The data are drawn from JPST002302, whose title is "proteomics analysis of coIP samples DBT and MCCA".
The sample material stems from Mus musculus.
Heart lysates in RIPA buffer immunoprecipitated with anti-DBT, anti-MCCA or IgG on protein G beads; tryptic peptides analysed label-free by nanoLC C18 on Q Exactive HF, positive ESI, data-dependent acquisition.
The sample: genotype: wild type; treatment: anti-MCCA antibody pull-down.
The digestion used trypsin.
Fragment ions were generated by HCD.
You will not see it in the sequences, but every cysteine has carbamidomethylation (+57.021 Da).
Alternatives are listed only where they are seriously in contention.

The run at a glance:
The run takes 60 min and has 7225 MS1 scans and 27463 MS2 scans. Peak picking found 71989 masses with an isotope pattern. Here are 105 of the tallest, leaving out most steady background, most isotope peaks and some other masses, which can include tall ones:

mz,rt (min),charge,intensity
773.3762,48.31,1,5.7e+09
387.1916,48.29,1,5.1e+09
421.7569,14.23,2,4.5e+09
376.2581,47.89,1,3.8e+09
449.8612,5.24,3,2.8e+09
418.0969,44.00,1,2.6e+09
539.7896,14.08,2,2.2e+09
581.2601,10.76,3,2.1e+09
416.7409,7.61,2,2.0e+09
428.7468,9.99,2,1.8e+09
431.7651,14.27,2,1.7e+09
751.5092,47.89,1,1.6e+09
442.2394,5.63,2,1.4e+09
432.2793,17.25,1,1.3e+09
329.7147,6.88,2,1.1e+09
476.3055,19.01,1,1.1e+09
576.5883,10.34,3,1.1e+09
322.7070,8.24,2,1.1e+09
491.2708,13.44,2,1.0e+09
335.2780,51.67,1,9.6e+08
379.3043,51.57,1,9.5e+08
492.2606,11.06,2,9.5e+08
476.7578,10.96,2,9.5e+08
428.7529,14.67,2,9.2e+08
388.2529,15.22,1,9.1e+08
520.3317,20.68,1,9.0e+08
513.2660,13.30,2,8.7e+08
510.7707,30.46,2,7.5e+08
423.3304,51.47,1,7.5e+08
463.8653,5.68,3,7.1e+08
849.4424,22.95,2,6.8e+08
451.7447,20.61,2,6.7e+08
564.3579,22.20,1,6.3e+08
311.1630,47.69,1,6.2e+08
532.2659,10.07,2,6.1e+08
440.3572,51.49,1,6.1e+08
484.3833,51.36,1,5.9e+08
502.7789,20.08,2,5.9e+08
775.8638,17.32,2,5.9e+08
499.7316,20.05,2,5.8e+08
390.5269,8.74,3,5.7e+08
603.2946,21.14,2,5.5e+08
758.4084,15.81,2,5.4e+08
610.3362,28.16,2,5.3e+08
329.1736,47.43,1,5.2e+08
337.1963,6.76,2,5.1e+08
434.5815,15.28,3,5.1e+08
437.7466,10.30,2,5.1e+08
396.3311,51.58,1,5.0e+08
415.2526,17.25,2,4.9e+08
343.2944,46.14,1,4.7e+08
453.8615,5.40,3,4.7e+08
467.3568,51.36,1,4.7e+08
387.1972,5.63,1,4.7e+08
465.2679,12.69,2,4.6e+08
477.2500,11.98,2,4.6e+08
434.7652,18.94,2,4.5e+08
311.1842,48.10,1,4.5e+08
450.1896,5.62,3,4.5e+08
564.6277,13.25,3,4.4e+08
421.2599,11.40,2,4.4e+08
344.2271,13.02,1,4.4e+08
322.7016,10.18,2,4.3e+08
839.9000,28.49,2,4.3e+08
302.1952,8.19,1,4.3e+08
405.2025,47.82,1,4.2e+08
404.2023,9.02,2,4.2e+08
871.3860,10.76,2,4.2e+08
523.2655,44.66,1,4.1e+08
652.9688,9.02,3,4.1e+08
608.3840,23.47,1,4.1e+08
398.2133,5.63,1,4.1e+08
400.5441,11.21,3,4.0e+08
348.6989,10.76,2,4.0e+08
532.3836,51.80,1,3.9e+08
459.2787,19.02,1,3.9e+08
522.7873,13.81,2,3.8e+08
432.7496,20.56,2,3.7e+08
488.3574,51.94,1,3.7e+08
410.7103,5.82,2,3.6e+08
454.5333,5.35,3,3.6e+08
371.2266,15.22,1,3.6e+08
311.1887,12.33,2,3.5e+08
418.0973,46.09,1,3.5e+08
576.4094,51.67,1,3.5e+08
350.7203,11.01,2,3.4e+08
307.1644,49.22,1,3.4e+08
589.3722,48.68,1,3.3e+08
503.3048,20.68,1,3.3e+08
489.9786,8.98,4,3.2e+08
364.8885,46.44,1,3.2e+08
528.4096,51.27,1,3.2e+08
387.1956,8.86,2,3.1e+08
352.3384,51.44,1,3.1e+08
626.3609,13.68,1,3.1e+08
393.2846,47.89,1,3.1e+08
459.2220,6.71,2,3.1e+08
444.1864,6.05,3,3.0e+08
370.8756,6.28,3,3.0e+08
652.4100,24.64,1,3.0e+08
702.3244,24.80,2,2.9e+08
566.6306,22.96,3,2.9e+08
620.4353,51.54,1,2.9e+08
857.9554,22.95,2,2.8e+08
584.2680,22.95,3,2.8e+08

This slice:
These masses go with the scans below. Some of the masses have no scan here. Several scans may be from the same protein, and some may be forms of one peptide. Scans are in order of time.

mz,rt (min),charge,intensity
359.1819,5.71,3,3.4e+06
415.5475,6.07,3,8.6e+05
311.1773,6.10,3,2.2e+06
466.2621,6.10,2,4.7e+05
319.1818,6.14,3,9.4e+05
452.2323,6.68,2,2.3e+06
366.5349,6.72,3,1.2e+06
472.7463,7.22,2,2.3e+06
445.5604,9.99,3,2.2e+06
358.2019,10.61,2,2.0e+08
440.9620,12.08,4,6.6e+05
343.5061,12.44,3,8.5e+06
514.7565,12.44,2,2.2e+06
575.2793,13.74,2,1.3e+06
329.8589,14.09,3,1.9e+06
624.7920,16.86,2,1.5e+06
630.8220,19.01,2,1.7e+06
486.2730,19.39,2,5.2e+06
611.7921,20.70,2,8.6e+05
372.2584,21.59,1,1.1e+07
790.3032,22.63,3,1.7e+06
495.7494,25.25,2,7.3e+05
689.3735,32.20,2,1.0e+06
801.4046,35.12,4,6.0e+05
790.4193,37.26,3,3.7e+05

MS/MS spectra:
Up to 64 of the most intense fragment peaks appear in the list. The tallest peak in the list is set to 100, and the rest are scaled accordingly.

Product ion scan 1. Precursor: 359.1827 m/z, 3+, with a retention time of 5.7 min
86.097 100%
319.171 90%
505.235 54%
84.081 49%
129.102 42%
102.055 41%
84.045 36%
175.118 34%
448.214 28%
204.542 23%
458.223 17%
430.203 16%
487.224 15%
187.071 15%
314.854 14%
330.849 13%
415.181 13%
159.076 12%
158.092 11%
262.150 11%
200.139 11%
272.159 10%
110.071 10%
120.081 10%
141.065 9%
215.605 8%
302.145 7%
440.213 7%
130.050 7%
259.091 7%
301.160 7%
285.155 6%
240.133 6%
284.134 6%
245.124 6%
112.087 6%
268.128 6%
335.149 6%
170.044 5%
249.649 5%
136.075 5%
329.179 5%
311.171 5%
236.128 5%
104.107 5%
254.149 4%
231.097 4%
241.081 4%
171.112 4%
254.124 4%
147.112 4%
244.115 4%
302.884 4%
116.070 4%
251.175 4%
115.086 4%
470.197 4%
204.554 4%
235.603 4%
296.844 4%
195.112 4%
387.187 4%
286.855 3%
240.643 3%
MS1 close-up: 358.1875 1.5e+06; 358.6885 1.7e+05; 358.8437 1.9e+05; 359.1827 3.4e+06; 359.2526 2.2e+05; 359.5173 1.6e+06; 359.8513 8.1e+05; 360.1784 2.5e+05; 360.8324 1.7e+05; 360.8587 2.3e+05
Rank 1: AKEELGEGSR [99%]
Marked peaks: 84.045 = imm. E-H2O, 84.081 = imm. K-NH3, 86.097 = imm. L/I, 102.055 = imm. E, 112.087 = imm. R-NH3, 158.092 = y(1)-NH3, 159.076 = internal GE-CO, 171.112 = internal LG, 175.118 = y(1), 187.071 = internal GE, 200.139 = b(2), 215.605 = y(4)-H2O++, 231.097 = internal EE-CO, 241.081 = internal EE-H2O, 244.115 = y(5)-H2O++, 245.124 = y(2)-NH3, 259.091 = internal EE, 262.150 = y(2), 301.160 = y(3)-H2O, 302.145 = y(3)-NH3, 311.171 = b(3)-H2O, 319.171 = y(3), 329.179 = b(3), 387.187 = internal KEE, 430.203 = y(4)-H2O, 440.213 = b(4)-H2O, 448.214 = y(4), 458.223 = b(4), 487.224 = y(5)-H2O, 505.235 = y(5)

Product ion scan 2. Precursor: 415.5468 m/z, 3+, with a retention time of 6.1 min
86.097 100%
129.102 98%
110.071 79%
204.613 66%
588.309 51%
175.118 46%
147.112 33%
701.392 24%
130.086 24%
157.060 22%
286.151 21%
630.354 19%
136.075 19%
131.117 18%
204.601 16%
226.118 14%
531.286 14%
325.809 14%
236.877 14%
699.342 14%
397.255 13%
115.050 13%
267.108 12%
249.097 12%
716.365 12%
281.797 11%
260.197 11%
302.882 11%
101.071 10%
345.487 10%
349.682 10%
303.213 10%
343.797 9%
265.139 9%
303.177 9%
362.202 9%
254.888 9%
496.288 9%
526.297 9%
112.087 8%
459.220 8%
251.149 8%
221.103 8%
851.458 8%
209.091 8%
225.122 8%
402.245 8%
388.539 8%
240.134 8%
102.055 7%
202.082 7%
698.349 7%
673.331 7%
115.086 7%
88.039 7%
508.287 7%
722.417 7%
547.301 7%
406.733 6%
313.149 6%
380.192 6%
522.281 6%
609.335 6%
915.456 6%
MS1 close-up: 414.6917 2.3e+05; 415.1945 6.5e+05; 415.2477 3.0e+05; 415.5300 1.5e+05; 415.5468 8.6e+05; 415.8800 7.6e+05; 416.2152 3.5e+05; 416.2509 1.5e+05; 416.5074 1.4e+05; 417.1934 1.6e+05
Rank 1: SNKEIM(ox)EHIK [99%]
Marked peaks: 86.097 = imm. L/I, 102.055 = imm. E, 110.071 = imm. H, 129.102 = y(1)-H2O, 130.086 = y(1)-NH3, 147.112 = y(1), 202.082 = b(2), 260.197 = y(2), 313.149 = b(3)-NH3, 380.192 = internal EHI, 397.255 = y(3), 459.220 = b(4), 508.287 = y(4)-H2O, 522.281 = y(8)++, 526.297 = y(4), 609.335 = y(5)-CH4SO, 673.331 = y(5), 722.417 = y(6)-CH4SO, 851.458 = y(7)-CH4SO, 915.456 = y(7)

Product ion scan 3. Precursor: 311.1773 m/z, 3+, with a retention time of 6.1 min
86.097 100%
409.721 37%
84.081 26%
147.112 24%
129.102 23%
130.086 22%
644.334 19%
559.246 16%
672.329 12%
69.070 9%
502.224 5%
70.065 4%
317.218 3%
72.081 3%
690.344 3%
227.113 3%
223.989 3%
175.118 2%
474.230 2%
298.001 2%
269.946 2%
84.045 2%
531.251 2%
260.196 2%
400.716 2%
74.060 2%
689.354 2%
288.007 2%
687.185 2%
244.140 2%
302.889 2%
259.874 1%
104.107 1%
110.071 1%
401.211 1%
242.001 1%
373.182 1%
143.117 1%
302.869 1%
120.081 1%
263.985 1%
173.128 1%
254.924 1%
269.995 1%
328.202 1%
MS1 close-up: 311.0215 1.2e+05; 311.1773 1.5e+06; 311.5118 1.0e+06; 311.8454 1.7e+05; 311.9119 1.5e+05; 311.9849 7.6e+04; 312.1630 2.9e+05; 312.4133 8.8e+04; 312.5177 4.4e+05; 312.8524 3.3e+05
Rank 1: ISREEGLK [95%]
Marked peaks: 74.060 = y(1)++, 84.045 = imm. E-H2O, 84.081 = imm. K-NH3, 86.097 = imm. L/I, 129.102 = y(1)-H2O, 130.086 = y(1)-NH3, 147.112 = y(1), 173.128 = a(2), 244.140 = internal SR, 260.196 = y(2), 317.218 = y(3), 373.182 = internal SRE, 400.716 = y(7)-H2O++, 401.211 = y(7)-NH3++, 409.721 = y(7)++, 502.224 = internal SREE, 644.334 = a(6), 672.329 = b(6)

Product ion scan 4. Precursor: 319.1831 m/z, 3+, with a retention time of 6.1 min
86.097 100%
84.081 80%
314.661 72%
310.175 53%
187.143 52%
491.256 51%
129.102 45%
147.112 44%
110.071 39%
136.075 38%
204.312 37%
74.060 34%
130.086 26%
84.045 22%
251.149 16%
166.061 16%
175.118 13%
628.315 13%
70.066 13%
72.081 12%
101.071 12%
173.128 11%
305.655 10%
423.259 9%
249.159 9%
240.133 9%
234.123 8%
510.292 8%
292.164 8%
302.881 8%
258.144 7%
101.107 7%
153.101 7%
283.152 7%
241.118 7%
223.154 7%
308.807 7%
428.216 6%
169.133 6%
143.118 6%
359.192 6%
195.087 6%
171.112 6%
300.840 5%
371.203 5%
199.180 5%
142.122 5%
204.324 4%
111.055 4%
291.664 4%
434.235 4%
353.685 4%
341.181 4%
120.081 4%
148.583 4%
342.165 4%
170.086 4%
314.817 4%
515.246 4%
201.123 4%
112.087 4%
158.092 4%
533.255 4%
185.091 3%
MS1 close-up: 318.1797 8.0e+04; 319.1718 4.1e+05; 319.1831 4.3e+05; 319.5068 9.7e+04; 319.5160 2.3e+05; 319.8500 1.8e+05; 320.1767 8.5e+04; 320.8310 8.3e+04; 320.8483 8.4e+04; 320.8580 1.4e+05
Rank 1: no peptide assigned

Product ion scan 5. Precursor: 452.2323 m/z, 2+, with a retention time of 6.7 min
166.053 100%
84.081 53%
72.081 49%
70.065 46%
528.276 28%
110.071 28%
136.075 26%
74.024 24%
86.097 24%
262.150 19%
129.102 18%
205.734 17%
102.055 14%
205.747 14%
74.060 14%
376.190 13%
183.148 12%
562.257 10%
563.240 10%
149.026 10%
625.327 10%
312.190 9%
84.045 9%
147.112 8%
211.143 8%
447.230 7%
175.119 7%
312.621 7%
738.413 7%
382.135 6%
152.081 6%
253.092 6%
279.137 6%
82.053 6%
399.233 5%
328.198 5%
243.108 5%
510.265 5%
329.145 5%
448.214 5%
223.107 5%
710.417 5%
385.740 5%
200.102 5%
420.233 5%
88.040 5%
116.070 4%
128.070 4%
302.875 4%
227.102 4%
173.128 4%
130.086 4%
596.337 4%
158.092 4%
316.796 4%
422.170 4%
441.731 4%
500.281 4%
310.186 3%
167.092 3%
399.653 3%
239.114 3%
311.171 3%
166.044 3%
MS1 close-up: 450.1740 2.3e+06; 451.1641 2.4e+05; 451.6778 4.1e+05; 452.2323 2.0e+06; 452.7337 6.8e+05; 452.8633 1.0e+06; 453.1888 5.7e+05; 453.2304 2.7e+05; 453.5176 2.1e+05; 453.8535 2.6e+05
Rank 1: KAQAQ(deam)PIM(ox) [99%]
Marked peaks: 70.065 = imm. P, 84.045 = imm. Q-NH3, 84.081 = imm. K-NH3, 86.097 = imm. L/I, 102.055 = y(1)-CH4SO, 166.053 = y(1), 279.137 = y(2), 310.186 = b(3)-H2O, 311.171 = b(3)-NH3, 312.190 = y(3)-CH4SO, 328.198 = b(3), 329.145 = internal QAQ(deam), 376.190 = y(3), 399.233 = b(4), 420.233 = p-CH4SO++, 500.281 = a(5), 510.265 = b(5)-H2O, 528.276 = b(5), 625.327 = b(6), 710.417 = a(7), 738.413 = b(7)

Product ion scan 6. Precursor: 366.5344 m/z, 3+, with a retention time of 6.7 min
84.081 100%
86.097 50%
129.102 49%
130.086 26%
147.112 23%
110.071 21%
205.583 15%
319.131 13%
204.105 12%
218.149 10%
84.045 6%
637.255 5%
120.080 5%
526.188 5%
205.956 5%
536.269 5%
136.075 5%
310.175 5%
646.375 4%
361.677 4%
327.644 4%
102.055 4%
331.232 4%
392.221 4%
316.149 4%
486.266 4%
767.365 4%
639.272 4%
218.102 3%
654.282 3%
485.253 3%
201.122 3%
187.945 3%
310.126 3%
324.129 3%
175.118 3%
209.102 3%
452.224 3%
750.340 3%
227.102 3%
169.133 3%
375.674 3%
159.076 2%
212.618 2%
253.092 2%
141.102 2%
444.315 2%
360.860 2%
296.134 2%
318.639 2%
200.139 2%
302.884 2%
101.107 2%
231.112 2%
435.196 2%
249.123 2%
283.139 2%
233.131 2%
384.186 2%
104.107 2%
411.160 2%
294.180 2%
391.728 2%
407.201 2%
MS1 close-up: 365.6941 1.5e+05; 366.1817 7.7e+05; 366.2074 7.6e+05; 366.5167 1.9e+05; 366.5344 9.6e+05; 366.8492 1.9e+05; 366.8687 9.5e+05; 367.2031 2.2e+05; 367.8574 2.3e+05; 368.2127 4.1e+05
Rank 1: KDAHSN(deam)LLAK [95%]
Marked peaks: 84.081 = imm. K-NH3, 86.097 = imm. L/I, 101.107 = a(1), 110.071 = imm. H, 129.102 = y(1)-H2O, 130.086 = y(1)-NH3, 147.112 = y(1), 200.139 = y(2)-H2O, 201.122 = y(2)-NH3, 209.102 = internal AH, 218.102 = b(4)-NH3++, 218.149 = y(2), 227.102 = b(2)-NH3, 296.134 = internal AHS, 316.149 = internal SN(deam)L, 318.639 = b(6)-H2O++, 319.131 = b(6)-NH3++, 324.129 = internal DAH, 327.644 = b(6)++, 331.232 = y(3), 360.860 = p-NH3+++, 375.674 = b(7)-NH3++, 384.186 = b(7)++, 392.221 = y(7)++, 411.160 = internal DAHS, 435.196 = b(4)-NH3, 444.315 = y(4), 452.224 = b(4), 485.253 = y(9)++, 637.255 = b(6)-NH3, 646.375 = y(6), 654.282 = b(6), 750.340 = b(7)-NH3, 767.365 = b(7)

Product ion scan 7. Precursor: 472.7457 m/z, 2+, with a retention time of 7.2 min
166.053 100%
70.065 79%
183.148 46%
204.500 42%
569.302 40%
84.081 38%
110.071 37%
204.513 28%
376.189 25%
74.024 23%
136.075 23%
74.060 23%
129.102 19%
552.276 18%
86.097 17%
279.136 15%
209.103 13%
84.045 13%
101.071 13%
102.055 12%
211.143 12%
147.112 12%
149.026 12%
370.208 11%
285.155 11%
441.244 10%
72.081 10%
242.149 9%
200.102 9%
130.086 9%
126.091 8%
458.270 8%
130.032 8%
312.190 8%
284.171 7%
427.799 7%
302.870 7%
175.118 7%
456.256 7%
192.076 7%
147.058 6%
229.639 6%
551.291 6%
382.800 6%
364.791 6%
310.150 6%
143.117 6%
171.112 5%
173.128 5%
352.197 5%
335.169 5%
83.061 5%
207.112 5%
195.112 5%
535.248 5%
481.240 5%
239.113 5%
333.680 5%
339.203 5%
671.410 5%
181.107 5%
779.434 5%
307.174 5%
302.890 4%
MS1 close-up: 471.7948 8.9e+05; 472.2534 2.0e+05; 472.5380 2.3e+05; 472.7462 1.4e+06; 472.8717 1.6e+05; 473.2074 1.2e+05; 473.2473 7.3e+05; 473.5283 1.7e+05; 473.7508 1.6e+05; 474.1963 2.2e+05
Against scan 5, this peptide measures about 41.03 Da heavier. The peaks in common include scan 5's y(1), y(2) and y(3). Moved by the same mass: that scan's b(5) to 569.302, b(7) to 779.434.
Rank 1: (ac)-KAQAQPIM(ox) [75%]
Marked peaks: 70.065 = imm. P, 84.045 = imm. Q-NH3, 84.081 = imm. K-NH3, 86.097 = imm. L/I, 101.071 = imm. Q, 102.055 = y(1)-CH4SO, 143.117 = a(1), 166.053 = y(1), 171.112 = b(1), 242.149 = b(2), 279.136 = y(2), 285.155 = b(5)++, 312.190 = y(3)-CH4SO, 333.680 = b(6)++, 339.203 = internal QPI, 352.197 = b(3)-H2O, 370.208 = b(3), 376.189 = y(3), 441.244 = b(4), 551.291 = b(5)-H2O, 552.276 = b(5)-NH3, 569.302 = b(5), 779.434 = b(7)

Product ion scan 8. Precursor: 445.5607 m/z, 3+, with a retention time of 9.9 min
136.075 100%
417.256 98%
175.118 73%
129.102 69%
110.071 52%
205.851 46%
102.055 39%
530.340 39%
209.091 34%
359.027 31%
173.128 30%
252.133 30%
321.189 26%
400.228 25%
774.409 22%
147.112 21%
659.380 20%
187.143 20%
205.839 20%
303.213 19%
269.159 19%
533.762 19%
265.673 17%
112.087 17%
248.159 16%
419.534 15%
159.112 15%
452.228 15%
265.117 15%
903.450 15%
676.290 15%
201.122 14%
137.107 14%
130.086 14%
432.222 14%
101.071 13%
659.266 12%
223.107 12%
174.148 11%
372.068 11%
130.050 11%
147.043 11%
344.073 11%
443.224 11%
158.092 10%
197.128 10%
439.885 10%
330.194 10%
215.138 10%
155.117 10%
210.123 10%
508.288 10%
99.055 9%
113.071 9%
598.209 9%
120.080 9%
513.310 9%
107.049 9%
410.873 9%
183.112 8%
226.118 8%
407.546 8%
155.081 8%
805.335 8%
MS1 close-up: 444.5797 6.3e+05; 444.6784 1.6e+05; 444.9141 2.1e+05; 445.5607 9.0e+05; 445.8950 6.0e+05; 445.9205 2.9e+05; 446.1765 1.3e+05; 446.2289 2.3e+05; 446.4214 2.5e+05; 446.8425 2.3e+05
Rank 1: (+26)-NKYEDEINKR [90%]
Marked peaks: 102.055 = imm. E, 112.087 = imm. R-NH3, 113.071 = a(1), 136.075 = imm. Y, 158.092 = y(1)-NH3, 175.118 = y(1), 252.133 = b(2)-NH3, 265.673 = y(4)++, 269.159 = b(2), 303.213 = y(2), 321.189 = y(5)-H2O++, 330.194 = y(5)++, 400.228 = y(3)-NH3, 417.256 = y(3), 432.222 = b(3), 439.885 = p-NH3+++, 443.224 = y(7)-H2O++, 452.228 = y(7)++, 513.310 = y(4)-NH3, 530.340 = y(4), 533.762 = y(8)++, 659.266 = b(5)-NH3, 659.380 = y(5), 676.290 = b(5), 774.409 = y(6), 805.335 = b(6), 903.450 = y(7)

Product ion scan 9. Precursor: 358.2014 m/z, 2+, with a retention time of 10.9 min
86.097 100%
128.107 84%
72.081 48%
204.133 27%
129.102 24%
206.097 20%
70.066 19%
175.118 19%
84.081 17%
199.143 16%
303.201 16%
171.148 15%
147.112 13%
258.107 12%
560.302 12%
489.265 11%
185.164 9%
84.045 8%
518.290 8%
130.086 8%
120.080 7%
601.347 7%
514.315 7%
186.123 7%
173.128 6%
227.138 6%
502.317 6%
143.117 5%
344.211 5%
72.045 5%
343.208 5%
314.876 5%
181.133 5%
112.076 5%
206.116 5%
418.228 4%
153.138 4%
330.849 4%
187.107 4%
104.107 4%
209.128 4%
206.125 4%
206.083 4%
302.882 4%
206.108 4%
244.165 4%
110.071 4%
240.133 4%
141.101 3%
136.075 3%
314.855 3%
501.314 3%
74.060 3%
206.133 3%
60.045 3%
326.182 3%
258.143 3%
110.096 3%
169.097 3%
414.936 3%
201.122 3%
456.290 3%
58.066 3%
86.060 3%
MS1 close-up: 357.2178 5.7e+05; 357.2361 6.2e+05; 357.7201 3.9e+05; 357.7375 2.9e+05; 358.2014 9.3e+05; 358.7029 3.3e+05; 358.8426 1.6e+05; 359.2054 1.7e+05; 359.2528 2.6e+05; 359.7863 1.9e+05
Rank 1: no reliable match

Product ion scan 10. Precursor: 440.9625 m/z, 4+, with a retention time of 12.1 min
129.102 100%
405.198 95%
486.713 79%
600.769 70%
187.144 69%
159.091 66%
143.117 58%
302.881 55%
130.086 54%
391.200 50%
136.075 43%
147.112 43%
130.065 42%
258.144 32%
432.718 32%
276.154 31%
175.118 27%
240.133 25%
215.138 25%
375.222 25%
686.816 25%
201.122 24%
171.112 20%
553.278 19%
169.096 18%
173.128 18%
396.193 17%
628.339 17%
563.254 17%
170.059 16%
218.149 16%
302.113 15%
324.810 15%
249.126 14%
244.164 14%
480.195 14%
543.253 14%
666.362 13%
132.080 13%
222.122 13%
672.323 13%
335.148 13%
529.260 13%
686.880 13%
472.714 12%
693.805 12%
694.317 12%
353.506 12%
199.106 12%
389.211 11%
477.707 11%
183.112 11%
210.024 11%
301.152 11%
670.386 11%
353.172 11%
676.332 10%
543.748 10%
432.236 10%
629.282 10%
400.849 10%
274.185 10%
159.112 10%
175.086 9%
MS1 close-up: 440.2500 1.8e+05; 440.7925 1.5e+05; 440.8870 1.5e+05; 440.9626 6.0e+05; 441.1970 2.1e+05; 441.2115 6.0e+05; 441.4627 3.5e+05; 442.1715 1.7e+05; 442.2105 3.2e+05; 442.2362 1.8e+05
Rank 1: RKEEEHM(diox)IDWVEK [90%]
Marked peaks: 129.102 = y(1)-H2O, 130.086 = y(1)-NH3, 147.112 = y(1), 159.091 = imm. W, 258.144 = y(2)-H2O, 276.154 = y(2), 324.810 = b(7)+++, 375.222 = y(3), 396.193 = b(6)-H2O++, 400.849 = b(9)+++, 405.198 = b(6)++, 477.707 = b(7)-H2O++, 486.713 = b(7)++, 543.253 = b(8)++, 600.769 = b(9)++, 672.323 = b(5), 676.332 = y(5), 693.805 = b(10)++

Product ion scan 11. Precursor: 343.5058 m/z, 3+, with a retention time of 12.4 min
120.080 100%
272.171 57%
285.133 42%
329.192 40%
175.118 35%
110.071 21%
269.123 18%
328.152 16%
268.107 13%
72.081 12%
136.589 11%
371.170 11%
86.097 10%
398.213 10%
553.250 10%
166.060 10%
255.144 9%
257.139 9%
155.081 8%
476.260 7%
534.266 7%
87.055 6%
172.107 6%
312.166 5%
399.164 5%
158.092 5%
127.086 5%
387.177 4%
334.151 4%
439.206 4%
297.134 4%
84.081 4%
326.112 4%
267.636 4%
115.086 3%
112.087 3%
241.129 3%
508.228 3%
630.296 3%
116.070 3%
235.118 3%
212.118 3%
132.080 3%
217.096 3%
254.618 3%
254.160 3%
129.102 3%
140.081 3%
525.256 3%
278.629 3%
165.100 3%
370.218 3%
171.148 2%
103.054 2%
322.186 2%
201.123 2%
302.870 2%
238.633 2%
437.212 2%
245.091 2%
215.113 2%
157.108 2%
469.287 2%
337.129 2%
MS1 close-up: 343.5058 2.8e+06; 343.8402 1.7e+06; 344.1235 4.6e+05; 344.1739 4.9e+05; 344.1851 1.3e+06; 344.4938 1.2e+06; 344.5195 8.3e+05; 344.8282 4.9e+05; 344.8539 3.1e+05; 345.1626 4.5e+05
Rank 1: FHPGNFGPR [99%]
Marked peaks: 87.055 = imm. N, 110.071 = imm. H, 112.087 = imm. R-NH3, 120.080 = imm. F, 127.086 = internal PG-CO, 136.589 = y(2)++, 155.081 = internal PG, 157.108 = y(1)-H2O, 158.092 = y(1)-NH3, 165.100 = y(3)++, 175.118 = y(1), 235.118 = internal HP, 238.633 = y(4)++, 254.160 = y(2)-H2O, 255.144 = y(2)-NH3, 257.139 = a(2), 269.123 = internal PGN, 272.171 = y(2), 285.133 = b(2), 312.166 = y(3)-NH3, 329.192 = y(3), 439.206 = b(4), 476.260 = y(4), 525.256 = a(5), 553.250 = b(5), 630.296 = y(6)-NH3

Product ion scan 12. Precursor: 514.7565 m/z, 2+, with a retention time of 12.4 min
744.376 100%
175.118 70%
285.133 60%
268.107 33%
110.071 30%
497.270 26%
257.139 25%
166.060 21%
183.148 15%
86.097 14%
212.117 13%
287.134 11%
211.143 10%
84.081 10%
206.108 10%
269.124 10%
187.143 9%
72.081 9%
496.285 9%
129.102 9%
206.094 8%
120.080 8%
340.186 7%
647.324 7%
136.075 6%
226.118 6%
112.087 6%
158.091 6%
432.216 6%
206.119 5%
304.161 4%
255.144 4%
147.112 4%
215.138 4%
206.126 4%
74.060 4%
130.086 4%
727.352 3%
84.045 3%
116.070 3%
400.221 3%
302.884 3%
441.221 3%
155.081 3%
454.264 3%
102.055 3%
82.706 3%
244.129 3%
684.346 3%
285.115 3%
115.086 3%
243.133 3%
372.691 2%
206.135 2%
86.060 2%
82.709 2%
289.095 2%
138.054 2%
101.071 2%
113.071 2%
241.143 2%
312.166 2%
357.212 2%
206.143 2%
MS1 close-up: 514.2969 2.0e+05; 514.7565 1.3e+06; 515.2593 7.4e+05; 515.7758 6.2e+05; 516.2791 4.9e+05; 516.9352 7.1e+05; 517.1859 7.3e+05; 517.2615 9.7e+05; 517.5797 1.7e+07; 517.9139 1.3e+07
Rank 1: FHPGNFGPR [98%]
Marked peaks: 110.071 = imm. H, 112.087 = imm. R-NH3, 120.080 = imm. F, 155.081 = internal PG, 158.091 = y(1)-NH3, 175.118 = y(1), 255.144 = y(2)-NH3, 257.139 = a(2), 269.124 = internal PGN, 285.133 = b(2), 312.166 = y(3)-NH3, 372.691 = y(7)++, 441.221 = y(8)++, 647.324 = y(6), 727.352 = y(7)-NH3, 744.376 = y(7)

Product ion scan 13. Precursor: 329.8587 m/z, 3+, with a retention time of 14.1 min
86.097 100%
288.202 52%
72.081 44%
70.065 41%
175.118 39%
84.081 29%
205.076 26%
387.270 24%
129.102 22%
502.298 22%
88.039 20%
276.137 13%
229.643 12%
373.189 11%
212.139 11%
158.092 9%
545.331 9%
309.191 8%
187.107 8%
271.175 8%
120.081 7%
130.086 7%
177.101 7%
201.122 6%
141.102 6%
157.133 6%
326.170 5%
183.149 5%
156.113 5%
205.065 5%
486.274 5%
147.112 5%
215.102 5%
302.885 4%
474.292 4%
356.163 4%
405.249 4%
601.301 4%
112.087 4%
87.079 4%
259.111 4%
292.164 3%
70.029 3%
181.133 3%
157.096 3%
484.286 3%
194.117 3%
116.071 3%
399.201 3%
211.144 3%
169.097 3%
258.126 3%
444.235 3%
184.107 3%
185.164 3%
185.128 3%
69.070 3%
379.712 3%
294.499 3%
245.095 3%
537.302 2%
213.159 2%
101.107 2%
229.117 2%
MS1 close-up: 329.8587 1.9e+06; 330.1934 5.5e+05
Rank 1: KM(ox)PLDVLR [90%]
Marked peaks: 70.065 = imm. P, 72.081 = imm. V, 84.081 = imm. K-NH3, 86.097 = imm. L/I, 88.039 = imm. D, 101.107 = a(1), 112.087 = imm. R-NH3, 158.092 = y(1)-NH3, 175.118 = y(1), 183.149 = internal PL-CO, 185.164 = internal VL-CO, 187.107 = internal DV-CO, 201.122 = internal LD-CO, 211.144 = internal PL, 212.139 = b(2)-CH4SO, 213.159 = internal VL, 215.102 = internal DV, 229.117 = internal LD, 245.095 = internal M(ox)P, 258.126 = b(2)-H2O, 259.111 = b(2)-NH3, 271.175 = y(2)-NH3, 276.137 = b(2), 288.202 = y(2), 309.191 = b(3)-CH4SO, 326.170 = internal PLD, 356.163 = b(3)-NH3, 373.189 = b(3), 387.270 = y(3), 484.286 = y(4)-H2O, 486.274 = b(4), 502.298 = y(4), 537.302 = b(5)-CH4SO, 601.301 = b(5)

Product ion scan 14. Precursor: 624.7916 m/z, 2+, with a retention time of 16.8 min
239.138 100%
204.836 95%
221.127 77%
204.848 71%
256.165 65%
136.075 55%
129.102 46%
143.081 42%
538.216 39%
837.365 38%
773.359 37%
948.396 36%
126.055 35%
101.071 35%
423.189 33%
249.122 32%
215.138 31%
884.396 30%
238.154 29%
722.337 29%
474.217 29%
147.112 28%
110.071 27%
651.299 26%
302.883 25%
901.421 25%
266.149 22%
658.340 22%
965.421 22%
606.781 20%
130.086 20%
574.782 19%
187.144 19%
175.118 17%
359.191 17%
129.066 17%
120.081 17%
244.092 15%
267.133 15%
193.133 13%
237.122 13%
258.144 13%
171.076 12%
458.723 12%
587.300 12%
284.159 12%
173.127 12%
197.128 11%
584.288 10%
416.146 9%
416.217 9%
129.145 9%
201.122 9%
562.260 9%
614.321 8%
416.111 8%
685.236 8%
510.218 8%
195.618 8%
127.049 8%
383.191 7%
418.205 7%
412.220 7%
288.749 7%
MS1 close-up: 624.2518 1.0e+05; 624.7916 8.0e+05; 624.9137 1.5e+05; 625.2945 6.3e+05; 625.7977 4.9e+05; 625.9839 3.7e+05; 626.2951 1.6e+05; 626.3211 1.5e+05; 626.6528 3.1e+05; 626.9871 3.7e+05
Rank 1: (ac)-QIQDAIDM(ox)EK [80%]
Marked peaks: 101.071 = imm. Q, 129.102 = y(1)-H2O, 130.086 = y(1)-NH3, 143.081 = a(1), 147.112 = y(1), 171.076 = b(1), 256.165 = a(2), 258.144 = y(2)-H2O, 266.149 = b(2)-H2O, 267.133 = b(2)-NH3, 284.159 = b(2), 359.191 = y(3)-CH4SO, 412.220 = b(3), 423.189 = y(3), 474.217 = y(4)-CH4SO, 510.218 = b(4)-NH3, 538.216 = y(4), 587.300 = y(5)-CH4SO, 651.299 = y(5), 658.340 = y(6)-CH4SO, 722.337 = y(6), 837.365 = y(7), 901.421 = y(8)-CH4SO, 948.396 = y(8)-NH3, 965.421 = y(8)

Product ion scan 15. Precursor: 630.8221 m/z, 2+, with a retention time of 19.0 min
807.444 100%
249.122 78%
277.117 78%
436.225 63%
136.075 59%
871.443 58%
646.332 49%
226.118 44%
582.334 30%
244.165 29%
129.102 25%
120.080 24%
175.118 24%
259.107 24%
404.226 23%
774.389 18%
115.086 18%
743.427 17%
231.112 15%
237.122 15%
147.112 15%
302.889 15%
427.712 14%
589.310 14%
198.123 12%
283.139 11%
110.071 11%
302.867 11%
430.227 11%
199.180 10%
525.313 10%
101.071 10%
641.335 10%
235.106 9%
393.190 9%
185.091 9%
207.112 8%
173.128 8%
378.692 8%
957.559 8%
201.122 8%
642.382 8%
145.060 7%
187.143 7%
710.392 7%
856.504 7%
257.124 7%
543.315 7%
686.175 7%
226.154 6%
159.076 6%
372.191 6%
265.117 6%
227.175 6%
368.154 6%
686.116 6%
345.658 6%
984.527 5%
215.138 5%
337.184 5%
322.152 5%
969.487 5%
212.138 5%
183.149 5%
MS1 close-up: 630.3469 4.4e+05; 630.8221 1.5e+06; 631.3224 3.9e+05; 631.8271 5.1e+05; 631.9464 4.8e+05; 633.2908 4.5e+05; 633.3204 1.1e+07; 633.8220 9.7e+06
Rank 1: EFLPQGPVAM(ox)R [99%]
Marked peaks: 101.071 = imm. Q, 120.080 = imm. F, 175.118 = y(1), 198.123 = internal PQ-CO, 226.118 = internal PQ, 249.122 = a(2), 259.107 = b(2)-H2O, 277.117 = b(2), 283.139 = internal PQG, 322.152 = y(2), 372.191 = b(3)-H2O, 393.190 = y(3), 404.226 = y(8)-CH4SO++, 427.712 = y(8)-NH3++, 436.225 = y(8)++, 525.313 = y(5)-CH4SO, 582.334 = y(6)-CH4SO, 589.310 = y(5), 646.332 = y(6), 710.392 = y(7)-CH4SO, 774.389 = y(7), 807.444 = y(8)-CH4SO, 871.443 = y(8), 984.527 = y(9)

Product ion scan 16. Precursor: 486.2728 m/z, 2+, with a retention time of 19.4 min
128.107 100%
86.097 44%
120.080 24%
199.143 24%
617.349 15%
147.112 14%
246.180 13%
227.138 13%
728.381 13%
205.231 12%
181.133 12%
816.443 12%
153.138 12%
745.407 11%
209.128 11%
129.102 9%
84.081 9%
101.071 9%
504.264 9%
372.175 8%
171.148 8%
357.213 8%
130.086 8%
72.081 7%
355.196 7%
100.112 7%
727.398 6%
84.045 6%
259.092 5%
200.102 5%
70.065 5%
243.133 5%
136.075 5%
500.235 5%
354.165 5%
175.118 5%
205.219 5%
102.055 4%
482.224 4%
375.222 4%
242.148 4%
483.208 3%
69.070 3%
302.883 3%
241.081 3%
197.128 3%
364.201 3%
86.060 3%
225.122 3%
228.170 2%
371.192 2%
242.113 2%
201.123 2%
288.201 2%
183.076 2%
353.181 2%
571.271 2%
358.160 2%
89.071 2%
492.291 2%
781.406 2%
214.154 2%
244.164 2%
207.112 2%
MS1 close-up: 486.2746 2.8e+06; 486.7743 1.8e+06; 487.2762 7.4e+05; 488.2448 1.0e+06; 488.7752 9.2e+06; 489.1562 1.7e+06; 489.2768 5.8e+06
Rank 1: (ac)-IAQLEEVK [85%]
Marked peaks: 72.081 = imm. V, 84.045 = imm. E-H2O, 84.081 = imm. K-NH3, 86.097 = imm. L/I, 101.071 = imm. Q, 102.055 = imm. E, 128.107 = a(1), 129.102 = y(1)-H2O, 130.086 = y(1)-NH3, 147.112 = y(1), 199.143 = a(2), 200.102 = internal AQ, 209.128 = b(2)-H2O, 214.154 = internal QL-CO, 225.122 = internal LE-H2O, 227.138 = b(2), 228.170 = y(2)-H2O, 241.081 = internal EE-H2O, 242.148 = internal QL, 243.133 = internal LE, 246.180 = y(2), 259.092 = internal EE, 353.181 = internal QLE-H2O, 354.165 = internal LEE-H2O, 355.196 = b(3), 357.213 = y(3)-H2O, 358.160 = internal EEV, 364.201 = y(6)-H2O++, 371.192 = internal QLE, 372.175 = internal LEE, 375.222 = y(3), 500.235 = internal QLEE, 504.264 = y(4), 617.349 = y(5), 727.398 = y(6)-H2O, 728.381 = y(6)-NH3, 745.407 = y(6), 816.443 = y(7)

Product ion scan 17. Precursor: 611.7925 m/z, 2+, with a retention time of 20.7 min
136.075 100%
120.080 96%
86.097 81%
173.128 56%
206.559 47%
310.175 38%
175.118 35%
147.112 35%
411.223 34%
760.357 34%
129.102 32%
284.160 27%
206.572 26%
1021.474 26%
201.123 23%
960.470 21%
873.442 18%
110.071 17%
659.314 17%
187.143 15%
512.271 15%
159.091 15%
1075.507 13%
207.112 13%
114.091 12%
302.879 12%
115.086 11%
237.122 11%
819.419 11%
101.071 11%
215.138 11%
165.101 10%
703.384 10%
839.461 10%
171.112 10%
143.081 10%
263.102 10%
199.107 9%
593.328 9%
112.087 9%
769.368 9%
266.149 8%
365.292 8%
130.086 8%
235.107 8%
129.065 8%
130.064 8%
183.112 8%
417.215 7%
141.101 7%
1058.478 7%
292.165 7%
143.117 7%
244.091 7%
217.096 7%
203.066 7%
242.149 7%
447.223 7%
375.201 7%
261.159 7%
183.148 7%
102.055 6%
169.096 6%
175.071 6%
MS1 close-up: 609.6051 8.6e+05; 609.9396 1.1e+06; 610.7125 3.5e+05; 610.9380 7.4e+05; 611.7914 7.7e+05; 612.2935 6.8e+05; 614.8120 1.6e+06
Rank 1: FN(deam)SITSAYYR [99%]
Marked peaks: 86.097 = imm. L/I, 112.087 = imm. R-NH3, 120.080 = imm. F, 136.075 = imm. Y, 175.118 = y(1), 235.107 = a(2), 263.102 = b(2), 659.314 = y(5), 760.357 = y(6), 873.442 = y(7), 960.470 = y(8), 1058.478 = y(9)-NH3, 1075.507 = y(9)

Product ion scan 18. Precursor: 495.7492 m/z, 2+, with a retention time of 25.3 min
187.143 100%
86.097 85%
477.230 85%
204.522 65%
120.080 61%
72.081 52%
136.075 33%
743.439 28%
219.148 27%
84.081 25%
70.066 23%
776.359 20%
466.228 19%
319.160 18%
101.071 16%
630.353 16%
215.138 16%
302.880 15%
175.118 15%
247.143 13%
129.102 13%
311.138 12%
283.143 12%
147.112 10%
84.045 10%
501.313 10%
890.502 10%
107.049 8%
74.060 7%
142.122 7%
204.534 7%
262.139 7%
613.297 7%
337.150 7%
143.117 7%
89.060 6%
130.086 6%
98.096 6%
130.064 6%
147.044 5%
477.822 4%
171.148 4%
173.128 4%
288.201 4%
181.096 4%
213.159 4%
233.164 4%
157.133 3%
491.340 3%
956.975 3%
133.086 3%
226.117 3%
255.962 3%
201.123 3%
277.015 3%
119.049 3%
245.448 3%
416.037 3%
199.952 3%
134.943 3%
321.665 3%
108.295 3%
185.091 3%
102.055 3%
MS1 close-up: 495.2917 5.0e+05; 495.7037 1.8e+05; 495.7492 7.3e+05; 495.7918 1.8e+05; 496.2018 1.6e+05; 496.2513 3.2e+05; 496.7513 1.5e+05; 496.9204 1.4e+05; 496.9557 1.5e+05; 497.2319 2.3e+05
Rank 1: TIYFFGDK [99%]
Marked peaks: 74.060 = a(1), 84.081 = imm. K-NH3, 86.097 = imm. L/I, 120.080 = imm. F, 129.102 = y(1)-H2O, 130.086 = y(1)-NH3, 136.075 = imm. Y, 147.112 = y(1), 187.143 = a(2), 215.138 = b(2), 262.139 = y(2), 319.160 = y(3), 466.228 = y(4), 613.297 = y(5), 776.359 = y(6)

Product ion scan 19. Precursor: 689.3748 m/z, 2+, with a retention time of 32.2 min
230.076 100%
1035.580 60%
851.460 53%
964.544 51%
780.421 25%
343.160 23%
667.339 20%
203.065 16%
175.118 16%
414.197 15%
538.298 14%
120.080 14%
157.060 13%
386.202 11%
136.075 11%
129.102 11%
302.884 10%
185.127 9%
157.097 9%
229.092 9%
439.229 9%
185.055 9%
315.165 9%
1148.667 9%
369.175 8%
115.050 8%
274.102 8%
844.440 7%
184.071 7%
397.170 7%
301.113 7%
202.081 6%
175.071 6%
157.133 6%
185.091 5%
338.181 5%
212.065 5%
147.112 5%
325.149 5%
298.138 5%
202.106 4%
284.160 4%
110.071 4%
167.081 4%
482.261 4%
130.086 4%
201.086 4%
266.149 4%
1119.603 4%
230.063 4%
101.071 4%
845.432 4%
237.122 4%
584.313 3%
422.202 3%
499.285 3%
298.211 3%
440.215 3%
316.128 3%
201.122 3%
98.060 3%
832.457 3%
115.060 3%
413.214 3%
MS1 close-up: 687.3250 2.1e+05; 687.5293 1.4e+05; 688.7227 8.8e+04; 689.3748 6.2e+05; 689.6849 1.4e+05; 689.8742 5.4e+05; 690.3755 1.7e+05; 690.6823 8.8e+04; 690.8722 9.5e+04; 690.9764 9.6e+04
Rank 1: NN(deam)IALALEVTYR [85%]; else N(deam)NIALALEVTYR [10%]
The fragments leave the site open.
Marked peaks (top candidate): 136.075 = imm. Y, 157.133 = internal IA-CO, 175.118 = y(1), 185.127 = internal IA, 201.122 = internal VT, 202.081 = a(2), 212.065 = b(2)-H2O, 230.076 = b(2), 298.211 = internal IAL, 315.165 = a(3), 325.149 = b(3)-H2O, 338.181 = y(2), 343.160 = b(3), 386.202 = a(4), 397.170 = b(4)-NH3, 414.197 = b(4), 422.202 = y(3)-NH3, 439.229 = y(3), 538.298 = y(4), 667.339 = y(5), 780.421 = y(6), 851.460 = y(7), 964.544 = y(8), 1035.580 = y(9), 1148.667 = y(10)

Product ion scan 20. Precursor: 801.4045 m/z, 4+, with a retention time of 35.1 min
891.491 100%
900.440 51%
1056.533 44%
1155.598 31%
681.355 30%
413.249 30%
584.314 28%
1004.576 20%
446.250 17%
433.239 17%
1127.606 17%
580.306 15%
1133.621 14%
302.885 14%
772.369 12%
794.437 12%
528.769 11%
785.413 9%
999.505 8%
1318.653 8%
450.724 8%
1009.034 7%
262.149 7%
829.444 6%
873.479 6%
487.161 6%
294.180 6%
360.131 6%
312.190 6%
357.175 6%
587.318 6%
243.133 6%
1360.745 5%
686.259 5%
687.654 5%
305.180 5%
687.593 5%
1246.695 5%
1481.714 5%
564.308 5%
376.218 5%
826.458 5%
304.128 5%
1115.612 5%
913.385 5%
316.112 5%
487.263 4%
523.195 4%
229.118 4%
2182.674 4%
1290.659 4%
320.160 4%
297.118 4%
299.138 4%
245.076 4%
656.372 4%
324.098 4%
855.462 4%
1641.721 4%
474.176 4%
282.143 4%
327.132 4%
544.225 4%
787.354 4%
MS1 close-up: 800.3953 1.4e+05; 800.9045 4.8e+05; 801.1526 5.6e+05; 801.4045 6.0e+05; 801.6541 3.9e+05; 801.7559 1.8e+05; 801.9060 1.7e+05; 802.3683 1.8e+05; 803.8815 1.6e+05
Rank 1: ISRVEAEDLGVYYCFQGSHVPLTFGAGTK selected as M+1 [90%]
Marked peaks: 229.118 = internal VE, 245.076 = internal ED, 282.143 = y(6)-NH3++, 294.180 = internal PLT-H2O, 299.138 = internal YY-CO, 305.180 = y(3), 312.190 = internal PLT, 316.112 = internal AED, 320.160 = internal GVY, 324.098 = internal YC, 327.132 = internal YY, 376.218 = y(4), 433.239 = y(5), 446.250 = y(9)++, 450.724 = b(8)++, 487.161 = internal YYC, 564.308 = y(11)++, 580.306 = y(6), 587.318 = internal PLTFGA, 656.372 = b(6), 681.355 = y(7), 785.413 = b(7), 794.437 = y(8), 873.479 = y(9)-H2O, 891.491 = y(9), 900.440 = b(8), 1127.606 = y(11)

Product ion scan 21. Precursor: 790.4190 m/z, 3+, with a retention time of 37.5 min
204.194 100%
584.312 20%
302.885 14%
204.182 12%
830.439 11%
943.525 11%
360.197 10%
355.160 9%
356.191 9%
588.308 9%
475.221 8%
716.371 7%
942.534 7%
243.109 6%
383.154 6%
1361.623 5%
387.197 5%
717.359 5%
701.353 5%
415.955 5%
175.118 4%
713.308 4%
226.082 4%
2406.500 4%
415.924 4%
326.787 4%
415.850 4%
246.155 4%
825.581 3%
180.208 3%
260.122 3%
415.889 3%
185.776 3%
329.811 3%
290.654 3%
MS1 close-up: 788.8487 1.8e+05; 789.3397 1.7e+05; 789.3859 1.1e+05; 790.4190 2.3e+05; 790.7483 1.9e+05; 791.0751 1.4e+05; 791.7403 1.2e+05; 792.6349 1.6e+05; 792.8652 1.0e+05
Rank 1: NQILN(deam)LTTDNANILLQIDNAR selected as M+1 [70%]; else NQILNLTTDNANILLQ(deam)IDNAR selected as M+1 [10%]
Marked peaks (top candidate): 175.118 = y(1), 226.082 = b(2)-NH3, 243.109 = b(2), 246.155 = y(2), 356.191 = b(3), 360.197 = y(3), 475.221 = y(4), 588.308 = y(5), 716.371 = y(6), 942.534 = y(8)

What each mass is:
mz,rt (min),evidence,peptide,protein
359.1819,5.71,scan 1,AKEELGEGSR,Tmem38a
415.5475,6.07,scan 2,SNKEIM(ox)EHIK,Mrps25
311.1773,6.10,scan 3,ISREEGLK,Slc25a42
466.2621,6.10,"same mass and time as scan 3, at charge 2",ISREEGLK,Slc25a42
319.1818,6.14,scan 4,unassigned,-
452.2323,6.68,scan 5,KAQAQ(deam)PIM(ox),Atp5pb
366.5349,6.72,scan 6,KDAHSN(deam)LLAK,Nipsnap2
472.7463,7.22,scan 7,(ac)-KAQAQPIM(ox) (uncertain),"Atp5pb, if the peptide is right"
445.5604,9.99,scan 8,(+26)-NKYEDEINKR,"KRT1 of Homo sapiens (or a close relative), a contaminant"
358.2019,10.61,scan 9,unassigned,-
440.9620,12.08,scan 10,RKEEEHM(diox)IDWVEK,Atp5pb
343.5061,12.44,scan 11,FHPGNFGPR,Mrps25
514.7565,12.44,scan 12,FHPGNFGPR,Mrps25
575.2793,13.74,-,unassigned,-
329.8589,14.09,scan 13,KM(ox)PLDVLR,Rab12
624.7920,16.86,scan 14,(ac)-QIQDAIDM(ox)EK (uncertain),"Atp5pb, if the peptide is right"
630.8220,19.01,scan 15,EFLPQGPVAM(ox)R,Auh
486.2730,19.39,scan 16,(ac)-IAQLEEVK,Atp5pb
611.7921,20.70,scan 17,FN(deam)SITSAYYR,Rab12
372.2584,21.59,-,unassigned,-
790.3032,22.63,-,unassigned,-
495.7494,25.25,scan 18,TIYFFGDK,Pmm2
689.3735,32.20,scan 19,NN(deam)IALALEVTYR (site uncertain),Atp5pb
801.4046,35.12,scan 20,ISRVEAEDLGVYYCFQGSHVPLTFGAGTK selected as M+1,IgE L chain kappa (A0A0D5ZY64)
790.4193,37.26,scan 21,NQILN(deam)LTTDNANILLQIDNAR selected as M+1 (uncertain),"KRT10 of Homo sapiens (or a close relative), a contaminant"

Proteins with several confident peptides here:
- Scans 2, 11 and 12: 2 peptides of Small ribosomal subunit protein mS25 (Mrps25, Q9D125). These scans cover residues 94-103 and 124-132 of its 171 residues.
- Scans 5, 10, 16 and 19: 4 peptides of ATP synthase peripheral stalk subunit b, mitochondrial (Atp5pb, Q9CQQ7). These scans cover residues 132-139, 172-183, 209-221 and 249-256 of its 256 residues. Scans 7 and 14 may belong here too.
- Scans 13 and 17: 2 peptides of Ras-related protein Rab-12 (Rab12, P35283). These scans cover residues 103-112 and 206-213 of its 243 residues.